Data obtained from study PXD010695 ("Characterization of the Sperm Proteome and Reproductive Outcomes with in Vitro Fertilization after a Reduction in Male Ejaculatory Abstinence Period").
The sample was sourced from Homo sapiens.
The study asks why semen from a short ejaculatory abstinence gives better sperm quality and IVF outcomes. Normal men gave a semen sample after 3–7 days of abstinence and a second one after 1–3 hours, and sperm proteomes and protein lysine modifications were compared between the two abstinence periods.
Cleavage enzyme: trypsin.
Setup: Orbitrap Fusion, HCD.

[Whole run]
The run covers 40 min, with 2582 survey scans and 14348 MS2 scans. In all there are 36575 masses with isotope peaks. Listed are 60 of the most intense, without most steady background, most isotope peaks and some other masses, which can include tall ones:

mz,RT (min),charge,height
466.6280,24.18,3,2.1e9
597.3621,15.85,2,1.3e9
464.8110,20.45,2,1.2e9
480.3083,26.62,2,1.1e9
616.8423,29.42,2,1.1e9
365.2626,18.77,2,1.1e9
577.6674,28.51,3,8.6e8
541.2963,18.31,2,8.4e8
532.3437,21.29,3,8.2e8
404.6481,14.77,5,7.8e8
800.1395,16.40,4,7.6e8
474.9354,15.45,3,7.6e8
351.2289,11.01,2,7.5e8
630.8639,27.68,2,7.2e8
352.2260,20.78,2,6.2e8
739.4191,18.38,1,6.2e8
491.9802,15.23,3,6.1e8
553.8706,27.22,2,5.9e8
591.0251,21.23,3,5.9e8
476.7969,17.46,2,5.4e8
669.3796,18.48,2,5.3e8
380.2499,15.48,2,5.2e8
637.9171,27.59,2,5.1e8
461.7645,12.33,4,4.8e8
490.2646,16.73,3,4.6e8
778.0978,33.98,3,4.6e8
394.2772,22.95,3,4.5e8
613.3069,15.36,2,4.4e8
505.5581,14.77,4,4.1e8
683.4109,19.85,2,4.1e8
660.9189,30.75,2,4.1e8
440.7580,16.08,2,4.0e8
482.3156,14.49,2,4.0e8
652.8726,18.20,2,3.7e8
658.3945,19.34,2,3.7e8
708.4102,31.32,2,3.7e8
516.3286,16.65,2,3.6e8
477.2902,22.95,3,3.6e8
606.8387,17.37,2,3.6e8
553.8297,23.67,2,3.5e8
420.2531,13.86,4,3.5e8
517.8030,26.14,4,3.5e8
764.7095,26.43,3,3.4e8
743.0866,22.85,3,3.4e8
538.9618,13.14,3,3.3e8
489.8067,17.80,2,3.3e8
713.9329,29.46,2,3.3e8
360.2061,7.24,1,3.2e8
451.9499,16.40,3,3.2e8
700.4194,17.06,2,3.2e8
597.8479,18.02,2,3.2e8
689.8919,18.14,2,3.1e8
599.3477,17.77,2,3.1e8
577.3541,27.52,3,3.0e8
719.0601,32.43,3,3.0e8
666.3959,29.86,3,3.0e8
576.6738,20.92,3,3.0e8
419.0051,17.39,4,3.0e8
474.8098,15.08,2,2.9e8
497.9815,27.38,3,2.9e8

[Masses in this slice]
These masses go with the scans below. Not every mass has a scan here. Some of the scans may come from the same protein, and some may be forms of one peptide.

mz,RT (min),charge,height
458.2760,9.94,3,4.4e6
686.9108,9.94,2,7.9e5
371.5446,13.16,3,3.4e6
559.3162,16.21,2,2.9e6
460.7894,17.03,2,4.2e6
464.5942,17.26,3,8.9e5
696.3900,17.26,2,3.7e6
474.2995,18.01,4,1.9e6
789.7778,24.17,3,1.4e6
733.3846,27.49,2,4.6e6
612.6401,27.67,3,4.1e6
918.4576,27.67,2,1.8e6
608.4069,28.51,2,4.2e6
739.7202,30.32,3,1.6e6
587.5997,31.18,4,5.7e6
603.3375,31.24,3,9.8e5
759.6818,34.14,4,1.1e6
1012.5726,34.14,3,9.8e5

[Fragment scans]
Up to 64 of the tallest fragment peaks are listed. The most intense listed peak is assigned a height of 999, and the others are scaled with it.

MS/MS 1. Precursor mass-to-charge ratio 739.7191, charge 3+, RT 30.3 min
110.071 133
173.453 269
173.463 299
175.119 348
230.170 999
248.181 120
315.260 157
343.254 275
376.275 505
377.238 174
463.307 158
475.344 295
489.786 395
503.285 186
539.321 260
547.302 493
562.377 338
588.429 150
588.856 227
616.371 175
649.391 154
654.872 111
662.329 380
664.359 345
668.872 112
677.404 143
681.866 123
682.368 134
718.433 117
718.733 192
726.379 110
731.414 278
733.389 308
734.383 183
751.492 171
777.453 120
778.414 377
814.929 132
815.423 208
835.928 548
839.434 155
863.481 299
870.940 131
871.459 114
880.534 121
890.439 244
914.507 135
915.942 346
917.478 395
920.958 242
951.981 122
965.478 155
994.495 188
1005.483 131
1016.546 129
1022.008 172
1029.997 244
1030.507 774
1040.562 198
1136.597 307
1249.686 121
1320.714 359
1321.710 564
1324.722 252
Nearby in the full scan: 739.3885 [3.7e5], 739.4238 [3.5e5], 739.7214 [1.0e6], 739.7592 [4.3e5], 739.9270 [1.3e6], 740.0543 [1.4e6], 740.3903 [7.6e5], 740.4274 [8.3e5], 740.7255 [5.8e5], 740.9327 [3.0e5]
Matched peaks: 175.119 [y1] | 547.302 [y4] | 662.329 [y5] | 890.439 [y7] | 681.866 [y9^2] | 839.434 [y11^2] | 920.958 [y12^2] | 377.238 [b1] | 726.379 [b3] | 664.359 [b6^2] | 778.414 [b8^2] | 835.928 [b9^2] | 915.942 [b10^2] | 965.478 [b11^2] | 230.170 [whole tag] | 682.368 [y9^2 iso1]
Best match: [TMT6plex]-FYWEK[TMT6plex]DLDDC[Carbamidomethyl]VIR, 99%
Apparently also in the isolation window: [TMT6plex]-IC[Carbamidomethyl]IWDVSK[TMT6plex] (2+), giving 376.275 [y1] | 463.307 [y2] | 503.285 [b2] | 562.377 [y3] | 616.371 [b3] | 677.404 [y4] | 863.481 [y5] | 917.478 [b5] | 1016.546 [b6] | 1136.597 [y7]

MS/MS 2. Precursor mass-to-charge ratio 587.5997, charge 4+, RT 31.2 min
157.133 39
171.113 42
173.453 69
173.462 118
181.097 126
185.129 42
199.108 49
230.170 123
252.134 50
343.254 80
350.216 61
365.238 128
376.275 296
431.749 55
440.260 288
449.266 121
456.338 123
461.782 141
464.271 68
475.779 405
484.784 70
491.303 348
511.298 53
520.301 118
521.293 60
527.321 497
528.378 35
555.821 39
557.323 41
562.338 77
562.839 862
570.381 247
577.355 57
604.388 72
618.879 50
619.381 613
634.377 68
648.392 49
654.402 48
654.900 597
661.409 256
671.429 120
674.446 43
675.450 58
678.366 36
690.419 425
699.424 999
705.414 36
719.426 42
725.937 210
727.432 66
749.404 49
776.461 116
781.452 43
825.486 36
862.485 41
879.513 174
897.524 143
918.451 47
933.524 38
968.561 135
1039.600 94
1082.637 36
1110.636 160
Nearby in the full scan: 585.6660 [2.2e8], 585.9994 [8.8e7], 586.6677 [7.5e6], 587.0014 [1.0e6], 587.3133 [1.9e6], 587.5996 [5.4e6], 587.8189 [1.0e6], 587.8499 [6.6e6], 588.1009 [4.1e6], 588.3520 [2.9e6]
Matched peaks: 376.275 [y1] | 491.303 [y2] | 562.839 [y5^2] | 619.381 [y6^2] | 343.254 [b1] | 699.424 [b5] | 555.821 [b9^2] | 749.404 [y4-H2O] | 671.429 [a5] | 634.377 [internal K[TMT6plex]EF] | 230.170 [whole tag]
Best match: [TMT6plex]-LAGEVARSPLK[TMT6plex]EFDK[TMT6plex], 80%

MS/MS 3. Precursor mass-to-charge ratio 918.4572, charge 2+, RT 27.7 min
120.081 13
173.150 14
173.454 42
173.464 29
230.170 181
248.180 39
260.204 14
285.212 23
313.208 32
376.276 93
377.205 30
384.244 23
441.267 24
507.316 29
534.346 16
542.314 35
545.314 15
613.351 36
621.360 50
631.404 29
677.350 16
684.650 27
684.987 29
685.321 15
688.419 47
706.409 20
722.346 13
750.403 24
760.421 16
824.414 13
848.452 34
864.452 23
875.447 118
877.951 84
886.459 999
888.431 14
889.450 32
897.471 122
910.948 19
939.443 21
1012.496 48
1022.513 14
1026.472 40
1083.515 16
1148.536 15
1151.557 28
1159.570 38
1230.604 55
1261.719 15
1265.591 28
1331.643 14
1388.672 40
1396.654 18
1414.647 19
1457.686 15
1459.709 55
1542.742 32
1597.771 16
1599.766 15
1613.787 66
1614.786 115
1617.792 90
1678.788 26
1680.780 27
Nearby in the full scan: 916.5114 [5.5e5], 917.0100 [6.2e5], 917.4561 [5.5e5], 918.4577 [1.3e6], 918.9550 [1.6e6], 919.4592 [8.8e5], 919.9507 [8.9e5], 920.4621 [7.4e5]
Matched peaks: 376.276 [y1] | 507.316 [y2] | 621.360 [y3] | 750.403 [y4] | 897.471 [y5] | 1012.496 [y6] | 1159.570 [y7] | 1230.604 [y8] | 1331.643 [y9] | 1388.672 [y10] | 1459.709 [y11] | 377.205 [b1] | 677.350 [b5] | 824.414 [b6] | 939.443 [b7] | 384.244 [b2-CH4SO] | 441.267 [b3-CH4SO] | 542.314 [b4-CH4SO] | 613.351 [b5-CH4SO] | 760.421 [b6-CH4SO] | 875.447 [b7-CH4SO] | 1022.513 [b8-CH4SO] | 1151.557 [b9-CH4SO] | 886.459 [precursor-CH4SO^2] | 120.081 [immonium F] | 230.170 [whole tag]
Best match: [TMT6plex]-M[Oxidation]AGTAFDFENMK[TMT6plex], 99%

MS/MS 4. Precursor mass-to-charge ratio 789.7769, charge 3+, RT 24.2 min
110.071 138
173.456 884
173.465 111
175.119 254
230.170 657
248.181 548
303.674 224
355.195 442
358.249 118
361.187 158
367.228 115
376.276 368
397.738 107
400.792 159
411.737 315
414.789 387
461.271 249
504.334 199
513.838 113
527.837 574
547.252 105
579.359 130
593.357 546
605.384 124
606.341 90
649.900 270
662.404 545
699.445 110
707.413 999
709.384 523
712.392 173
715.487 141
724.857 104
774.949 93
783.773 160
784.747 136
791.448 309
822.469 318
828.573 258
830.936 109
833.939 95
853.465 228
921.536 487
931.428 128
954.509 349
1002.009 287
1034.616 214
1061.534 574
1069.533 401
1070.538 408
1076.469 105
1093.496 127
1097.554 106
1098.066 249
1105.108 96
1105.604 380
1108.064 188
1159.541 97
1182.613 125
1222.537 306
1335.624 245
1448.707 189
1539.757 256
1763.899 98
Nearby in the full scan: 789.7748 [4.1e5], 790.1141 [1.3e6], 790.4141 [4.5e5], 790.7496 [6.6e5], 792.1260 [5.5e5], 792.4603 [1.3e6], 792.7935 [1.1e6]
Matched peaks: 376.276 [y1] | 504.334 [y2] | 605.384 [y3] | 662.404 [y4] | 791.448 [y5] | 954.509 [y6] | 1069.533 [y7] | 1182.613 [y8] | 1539.757 [y11] | 715.487 [b2] | 358.249 [b2^2] | 828.573 [b3] | 414.789 [b3^2] | 527.837 [b5^2] | 593.357 [b6^2] | 649.900 [b7^2] | 707.413 [b8^2] | 853.465 [b10^2] | 783.773 [precursor-H2O^3] | 230.170 [whole tag] | 1070.538 [y7 iso1]
Best match: [TMT6plex]-QK[TMT6plex]IPEMIDYEGTQK[TMT6plex], 99%

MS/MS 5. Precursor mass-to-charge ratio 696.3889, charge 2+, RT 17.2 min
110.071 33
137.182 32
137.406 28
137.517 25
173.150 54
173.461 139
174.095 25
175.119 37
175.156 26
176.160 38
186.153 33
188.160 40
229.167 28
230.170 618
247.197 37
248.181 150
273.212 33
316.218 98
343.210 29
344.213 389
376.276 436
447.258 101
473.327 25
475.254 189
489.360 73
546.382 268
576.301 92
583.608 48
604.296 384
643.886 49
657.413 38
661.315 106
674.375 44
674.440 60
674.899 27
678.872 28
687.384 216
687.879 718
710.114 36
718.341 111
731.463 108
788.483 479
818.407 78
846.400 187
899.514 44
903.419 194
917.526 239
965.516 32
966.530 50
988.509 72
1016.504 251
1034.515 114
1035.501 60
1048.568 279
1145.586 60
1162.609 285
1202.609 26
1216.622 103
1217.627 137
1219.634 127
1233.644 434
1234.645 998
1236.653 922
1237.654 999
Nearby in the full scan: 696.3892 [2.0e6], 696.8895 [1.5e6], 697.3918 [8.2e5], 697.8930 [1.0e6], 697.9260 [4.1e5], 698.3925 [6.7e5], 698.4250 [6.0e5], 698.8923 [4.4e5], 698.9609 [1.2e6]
Matched peaks: 376.276 [y1] | 489.360 [y2] | 546.382 [y3] | 674.440 [y4] | 731.463 [y5] | 788.483 [y6] | 917.526 [y7] | 1048.568 [y8] | 344.213 [b1] | 475.254 [b2] | 604.296 [b3] | 661.315 [b4] | 718.341 [b5] | 846.400 [b6] | 903.419 [b7] | 1016.504 [b8] | 657.413 [y4-NH3] | 899.514 [y7-H2O] | 316.218 [a1] | 447.258 [a2] | 576.301 [a3] | 818.407 [a6] | 988.509 [a8] | 687.384 [precursor-H2O^2] | 687.879 [precursor-NH3^2] | 230.170 [whole tag]
Best match: [TMT6plex]-NMEGGQGLK[TMT6plex], 99%

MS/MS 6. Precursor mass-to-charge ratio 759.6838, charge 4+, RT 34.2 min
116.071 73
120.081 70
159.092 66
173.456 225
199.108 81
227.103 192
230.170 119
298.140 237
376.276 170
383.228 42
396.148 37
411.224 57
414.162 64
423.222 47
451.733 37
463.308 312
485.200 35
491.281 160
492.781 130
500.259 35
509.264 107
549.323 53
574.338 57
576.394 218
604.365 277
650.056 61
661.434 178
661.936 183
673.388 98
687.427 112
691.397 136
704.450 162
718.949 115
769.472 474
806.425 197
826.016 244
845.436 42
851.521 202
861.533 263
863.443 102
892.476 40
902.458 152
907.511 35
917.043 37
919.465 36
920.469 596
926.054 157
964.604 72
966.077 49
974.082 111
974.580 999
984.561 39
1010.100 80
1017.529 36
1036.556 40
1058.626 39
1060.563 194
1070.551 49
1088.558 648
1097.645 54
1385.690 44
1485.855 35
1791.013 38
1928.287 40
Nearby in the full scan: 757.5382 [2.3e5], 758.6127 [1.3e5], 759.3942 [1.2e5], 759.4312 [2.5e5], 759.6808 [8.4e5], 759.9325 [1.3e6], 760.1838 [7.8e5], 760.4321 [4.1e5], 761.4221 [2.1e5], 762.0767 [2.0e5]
Matched peaks: 376.276 [y1] | 463.308 [y2] | 576.394 [y3] | 704.450 [y4] | 851.521 [y5] | 964.604 [y6] | 661.434 [y7^2] | 718.949 [y8^2] | 769.472 [y9^2] | 826.016 [y10^2] | 861.533 [y11^2] | 926.054 [y12^2] | 974.580 [y13^2] | 650.056 [y13^3] | 1010.100 [y14^2] | 1058.626 [y15^2] | 491.281 [b2] | 604.365 [b3] | 691.397 [b4] | 806.425 [b5] | 863.443 [b6] | 920.469 [b7] | 1017.529 [b8] | 1088.558 [b9] | 1385.690 [b12] | 1036.556 [b16^2] | 687.427 [y4-NH3] | 917.043 [y12-H2O^2] | 673.388 [b4-H2O] | 845.436 [b6-H2O] | 902.458 [b7-H2O] | 1070.551 [b9-H2O] | 892.476 [a7] | 1060.563 [a9] | 199.108 [internal PE-CO] | 227.103 [internal PE] | 298.140 [internal APE] | 411.224 [internal PEAI] | 574.338 [internal TDK[TMT6plex]] | 120.081 [immonium F] | 230.170 [whole tag] | 661.936 [y7^2 iso1]
Best match: [TMT6plex]-FNISN[Deamidated]GGPAPEAITDK[TMT6plex]IFQISK[TMT6plex], 99%

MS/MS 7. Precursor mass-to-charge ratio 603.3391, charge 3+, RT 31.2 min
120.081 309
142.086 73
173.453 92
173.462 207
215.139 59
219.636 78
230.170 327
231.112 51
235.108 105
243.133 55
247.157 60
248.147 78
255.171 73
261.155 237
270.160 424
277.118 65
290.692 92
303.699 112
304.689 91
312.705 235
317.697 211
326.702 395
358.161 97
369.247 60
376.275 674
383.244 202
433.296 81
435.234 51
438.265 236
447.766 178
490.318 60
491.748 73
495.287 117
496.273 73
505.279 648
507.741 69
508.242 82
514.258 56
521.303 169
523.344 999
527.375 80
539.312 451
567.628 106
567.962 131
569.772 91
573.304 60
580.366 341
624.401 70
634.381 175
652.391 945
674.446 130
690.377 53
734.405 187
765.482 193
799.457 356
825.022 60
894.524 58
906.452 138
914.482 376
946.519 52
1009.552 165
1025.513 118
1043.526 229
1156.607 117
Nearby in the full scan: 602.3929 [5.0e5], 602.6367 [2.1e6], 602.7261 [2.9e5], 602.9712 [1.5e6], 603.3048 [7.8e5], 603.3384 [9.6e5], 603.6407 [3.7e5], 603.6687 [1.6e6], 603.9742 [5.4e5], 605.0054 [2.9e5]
Matched peaks: 376.275 [y1] | 523.344 [y2] | 799.457 [y4] | 914.482 [y5] | 1043.526 [y6] | 438.265 [b2] | 219.636 [b2^2] | 539.312 [b3] | 270.160 [b3^2] | 652.391 [b4] | 326.702 [b4^2] | 765.482 [b5] | 383.244 [b5^2] | 894.524 [b6] | 447.766 [b6^2] | 1009.552 [b7] | 505.279 [b7^2] | 1025.513 [y6-H2O] | 521.303 [b3-H2O] | 261.155 [b3-H2O^2] | 634.381 [b4-H2O] | 317.697 [b4-H2O^2] | 496.273 [b7-H2O^2] | 624.401 [a4] | 215.139 [internal TL] | 243.133 [internal LE] | 277.118 [internal FE] | 358.161 [internal LED] | 120.081 [immonium F] | 230.170 [whole tag]
Best match: [TMT6plex]-AHTLLEDFEFK[TMT6plex], 99%

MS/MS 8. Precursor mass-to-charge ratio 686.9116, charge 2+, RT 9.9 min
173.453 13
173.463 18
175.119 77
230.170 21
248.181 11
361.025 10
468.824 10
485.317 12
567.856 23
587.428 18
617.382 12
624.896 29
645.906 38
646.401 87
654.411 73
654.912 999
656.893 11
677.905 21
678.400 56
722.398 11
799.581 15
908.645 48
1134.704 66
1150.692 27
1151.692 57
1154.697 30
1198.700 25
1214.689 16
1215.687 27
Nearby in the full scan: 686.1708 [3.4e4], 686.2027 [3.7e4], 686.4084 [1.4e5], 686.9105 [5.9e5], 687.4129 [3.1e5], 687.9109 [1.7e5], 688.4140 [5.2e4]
Matched peaks: 175.119 [y1] | 587.428 [b1] | 799.581 [b3] | 468.824 [b4^2] | 1198.700 [b6] | 722.398 [y6-CH4SO] | 1134.704 [b6-CH4SO] | 654.912 [precursor-CH4SO^2] | 677.905 [precursor-H2O^2] | 678.400 [precursor-NH3^2] | 230.170 [whole tag]
Best match: [TMT6plex]-K[TMT6plex]VLHM[Oxidation]DR, 90%

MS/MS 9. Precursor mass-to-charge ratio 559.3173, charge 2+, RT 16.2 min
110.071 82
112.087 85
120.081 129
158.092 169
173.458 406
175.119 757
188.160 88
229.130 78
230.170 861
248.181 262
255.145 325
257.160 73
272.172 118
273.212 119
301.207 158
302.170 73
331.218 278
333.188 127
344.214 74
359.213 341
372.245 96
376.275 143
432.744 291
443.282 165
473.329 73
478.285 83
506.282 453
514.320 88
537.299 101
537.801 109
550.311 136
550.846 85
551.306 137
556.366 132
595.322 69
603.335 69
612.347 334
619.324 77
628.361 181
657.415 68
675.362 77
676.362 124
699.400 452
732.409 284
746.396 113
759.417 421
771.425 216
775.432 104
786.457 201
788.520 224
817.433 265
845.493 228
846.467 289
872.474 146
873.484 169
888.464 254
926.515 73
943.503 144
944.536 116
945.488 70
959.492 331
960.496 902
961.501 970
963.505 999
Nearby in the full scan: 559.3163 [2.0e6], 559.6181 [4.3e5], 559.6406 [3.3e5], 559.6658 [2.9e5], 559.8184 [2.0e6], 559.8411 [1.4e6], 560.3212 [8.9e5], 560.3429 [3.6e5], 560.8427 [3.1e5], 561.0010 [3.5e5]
Matched peaks: 175.119 [y1] | 272.172 [y2] | 675.362 [y7] | 746.396 [y8] | 817.433 [y9] | 301.207 [b1] | 372.245 [b2] | 443.282 [b3] | 514.320 [b4] | 628.361 [b6] | 699.400 [b7] | 846.467 [b8] | 158.092 [y1-NH3] | 255.145 [y2-NH3] | 273.212 [a1] | 550.311 [precursor-H2O^2] | 112.087 [immonium R-NH3] | 120.081 [immonium F] | 230.170 [whole tag]
Best match: [TMT6plex]-AAAAGGAFPR, 99%
Apparently also in the isolation window: [TMT6plex]-NVLTESAR (2+), giving 333.188 [y3] | 556.366 [b3] | 657.415 [b4] | 676.362 [y6] | 775.432 [y7] | 786.457 [b5] | 873.484 [b6]

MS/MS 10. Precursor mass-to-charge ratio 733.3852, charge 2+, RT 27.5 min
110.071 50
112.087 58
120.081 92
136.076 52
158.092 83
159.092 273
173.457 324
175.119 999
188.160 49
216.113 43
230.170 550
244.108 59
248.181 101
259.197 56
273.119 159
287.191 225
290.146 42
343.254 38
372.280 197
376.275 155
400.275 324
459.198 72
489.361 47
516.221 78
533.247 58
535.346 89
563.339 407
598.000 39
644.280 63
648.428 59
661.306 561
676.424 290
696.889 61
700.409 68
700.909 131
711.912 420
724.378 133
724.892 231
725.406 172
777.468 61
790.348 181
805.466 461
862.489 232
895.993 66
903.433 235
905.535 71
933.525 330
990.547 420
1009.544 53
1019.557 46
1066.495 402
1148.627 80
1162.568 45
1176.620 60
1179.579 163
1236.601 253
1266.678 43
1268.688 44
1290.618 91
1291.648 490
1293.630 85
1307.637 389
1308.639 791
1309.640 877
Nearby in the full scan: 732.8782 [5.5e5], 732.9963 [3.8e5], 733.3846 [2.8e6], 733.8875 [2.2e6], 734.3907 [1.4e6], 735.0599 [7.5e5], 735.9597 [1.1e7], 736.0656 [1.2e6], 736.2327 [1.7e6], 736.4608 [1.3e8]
Matched peaks: 175.119 [y1] | 290.146 [y2] | 533.247 [y4] | 661.306 [y6] | 790.348 [y7] | 903.433 [y8] | 1066.495 [y9] | 1179.579 [y10] | 287.191 [b1] | 400.275 [b2] | 563.339 [b3] | 676.424 [b4] | 805.466 [b5] | 862.489 [b6] | 933.525 [b7] | 990.547 [b8] | 1176.620 [b9] | 1291.648 [b10] | 158.092 [y1-NH3] | 273.119 [y2-NH3] | 459.198 [y3-NH3] | 516.221 [y4-NH3] | 644.280 [y6-NH3] | 259.197 [a1] | 372.280 [a2] | 535.346 [a3] | 648.428 [a4] | 777.468 [a5] | 905.535 [a7] | 1148.627 [a9] | 724.378 [precursor-H2O^2] | 216.113 [internal GW-CO] | 244.108 [internal GW] | 112.087 [immonium R-NH3] | 136.076 [immonium Y] | 159.092 [immonium W] | 230.170 [whole tag]
Best match: [TMT6plex]-GLYLEGAGWDR, 99%

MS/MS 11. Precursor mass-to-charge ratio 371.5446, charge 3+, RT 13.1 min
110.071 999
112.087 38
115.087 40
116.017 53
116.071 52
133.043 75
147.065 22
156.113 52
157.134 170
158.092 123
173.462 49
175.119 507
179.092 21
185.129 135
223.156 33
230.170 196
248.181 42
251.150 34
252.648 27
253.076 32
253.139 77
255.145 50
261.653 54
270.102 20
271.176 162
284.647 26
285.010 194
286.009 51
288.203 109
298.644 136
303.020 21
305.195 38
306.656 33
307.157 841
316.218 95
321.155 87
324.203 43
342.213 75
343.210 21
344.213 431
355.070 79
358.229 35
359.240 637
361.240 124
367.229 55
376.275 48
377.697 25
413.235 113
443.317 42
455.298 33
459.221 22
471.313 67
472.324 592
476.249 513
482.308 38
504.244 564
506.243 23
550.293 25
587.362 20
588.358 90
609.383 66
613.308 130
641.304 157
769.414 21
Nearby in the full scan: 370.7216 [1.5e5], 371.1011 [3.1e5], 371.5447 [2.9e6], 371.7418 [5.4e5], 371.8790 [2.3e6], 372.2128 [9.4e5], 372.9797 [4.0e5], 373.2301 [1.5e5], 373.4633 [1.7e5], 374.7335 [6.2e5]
Matched peaks: 175.119 [y1] | 288.203 [y2] | 359.240 [y3] | 472.324 [y4] | 609.383 [y5] | 305.195 [y5^2] | 769.414 [y6] | 344.213 [b1] | 504.244 [b2] | 641.304 [b3] | 321.155 [b3^2] | 377.697 [b4^2] | 158.092 [y1-NH3] | 271.176 [y2-NH3] | 342.213 [y3-NH3] | 455.298 [y4-NH3] | 316.218 [a1] | 476.249 [a2] | 613.308 [a3] | 157.134 [internal LA-CO] | 185.129 [internal LA] | 223.156 [internal HL-CO] | 251.150 [internal HL] | 110.071 [immonium H] | 112.087 [immonium R-NH3] | 133.043 [immonium C(cam)] | 230.170 [whole tag]
Best match: [TMT6plex]-NC[Carbamidomethyl]HLALR, 99%

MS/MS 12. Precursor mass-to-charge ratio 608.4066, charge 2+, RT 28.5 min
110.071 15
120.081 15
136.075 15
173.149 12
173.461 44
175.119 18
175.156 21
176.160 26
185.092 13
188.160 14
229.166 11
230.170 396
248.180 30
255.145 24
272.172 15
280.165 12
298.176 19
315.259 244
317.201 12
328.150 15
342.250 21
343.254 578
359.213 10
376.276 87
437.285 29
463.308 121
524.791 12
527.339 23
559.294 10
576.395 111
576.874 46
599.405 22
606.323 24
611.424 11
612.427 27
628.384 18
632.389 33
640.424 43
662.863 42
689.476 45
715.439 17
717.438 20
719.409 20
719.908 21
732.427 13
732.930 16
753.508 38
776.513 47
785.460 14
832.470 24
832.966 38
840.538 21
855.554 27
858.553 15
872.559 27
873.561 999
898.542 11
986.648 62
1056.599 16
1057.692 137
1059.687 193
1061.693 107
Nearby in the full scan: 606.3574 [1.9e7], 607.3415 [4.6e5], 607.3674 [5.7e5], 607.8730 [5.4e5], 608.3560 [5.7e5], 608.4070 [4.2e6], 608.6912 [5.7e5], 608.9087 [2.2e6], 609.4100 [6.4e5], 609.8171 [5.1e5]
Matched peaks: 376.276 [y1] | 463.308 [y2] | 576.395 [y3] | 689.476 [y4] | 776.513 [y5] | 873.561 [y6] | 437.285 [y6^2] | 343.254 [b1] | 527.339 [b3] | 640.424 [b4] | 753.508 [b5] | 840.538 [b6] | 855.554 [y6-H2O] | 315.259 [a1] | 612.427 [a4] | 599.405 [precursor-H2O^2] | 185.092 [internal PS] | 280.165 [internal PSL-H2O] | 298.176 [internal PSL] | 230.170 [whole tag]
Best match: [TMT6plex]-LPSLLSK[TMT6plex], 50%; or [TMT6plex]-LPSIISK[TMT6plex], 50%
Leucine and isoleucine cannot be told apart here.

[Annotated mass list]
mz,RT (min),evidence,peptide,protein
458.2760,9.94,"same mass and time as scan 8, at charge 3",[TMT6plex]-K[TMT6plex]VLHM[Oxidation]DR,GDI1 (or a close relative)
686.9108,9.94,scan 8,[TMT6plex]-K[TMT6plex]VLHM[Oxidation]DR,GDI1 (or a close relative)
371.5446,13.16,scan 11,[TMT6plex]-NC[Carbamidomethyl]HLALR,DNAH2
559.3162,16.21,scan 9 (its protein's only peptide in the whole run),[TMT6plex]-AAAAGGAFPR,SORT1 (rests on one peptide)
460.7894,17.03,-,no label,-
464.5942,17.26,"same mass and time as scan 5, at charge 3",[TMT6plex]-NMEGGQGLK[TMT6plex],DNAH2
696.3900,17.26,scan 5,[TMT6plex]-NMEGGQGLK[TMT6plex],DNAH2
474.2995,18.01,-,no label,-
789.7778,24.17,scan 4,[TMT6plex]-QK[TMT6plex]IPEMIDYEGTQK[TMT6plex],DNAH2
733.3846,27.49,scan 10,[TMT6plex]-GLYLEGAGWDR,DNAH2
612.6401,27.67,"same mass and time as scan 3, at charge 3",[TMT6plex]-M[Oxidation]AGTAFDFENMK[TMT6plex],GDI1
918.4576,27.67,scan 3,[TMT6plex]-M[Oxidation]AGTAFDFENMK[TMT6plex],GDI1
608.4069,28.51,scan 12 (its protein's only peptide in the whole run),[TMT6plex]-LPSLLSK[TMT6plex] (I or L uncertain),IGSF10 (or a close relative) (rests on one peptide)
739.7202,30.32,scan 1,[TMT6plex]-FYWEK[TMT6plex]DLDDC[Carbamidomethyl]VIR,DNAH2
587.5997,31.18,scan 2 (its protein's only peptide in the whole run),[TMT6plex]-LAGEVARSPLK[TMT6plex]EFDK[TMT6plex] (uncertain),"MLC1, if the peptide is right (rests on one peptide)"
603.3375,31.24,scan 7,[TMT6plex]-AHTLLEDFEFK[TMT6plex],DNAH2
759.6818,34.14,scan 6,[TMT6plex]-FNISN[Deamidated]GGPAPEAITDK[TMT6plex]IFQISK[TMT6plex],PGM1
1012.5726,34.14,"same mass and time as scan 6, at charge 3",[TMT6plex]-FNISN[Deamidated]GGPAPEAITDK[TMT6plex]IFQISK[TMT6plex],PGM1

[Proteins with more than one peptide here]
- Scans 1, 4, 5, 7, 10 and 11: 6 peptides of Dynein axonemal heavy chain 2 (DNAH2, Q9P225). These scans cover residues 1160-1170, 1627-1633, 1745-1757, 3407-3415, 4163-4176 and 4333-4343 of its 4427 residues.
- Scans 3 and 8: 2 peptides of Rab GDP dissociation inhibitor alpha (GDI1, P31150). These scans cover residues 29-35 and 424-435 of its 447 residues. 1 of the peptides could also come from a close relative.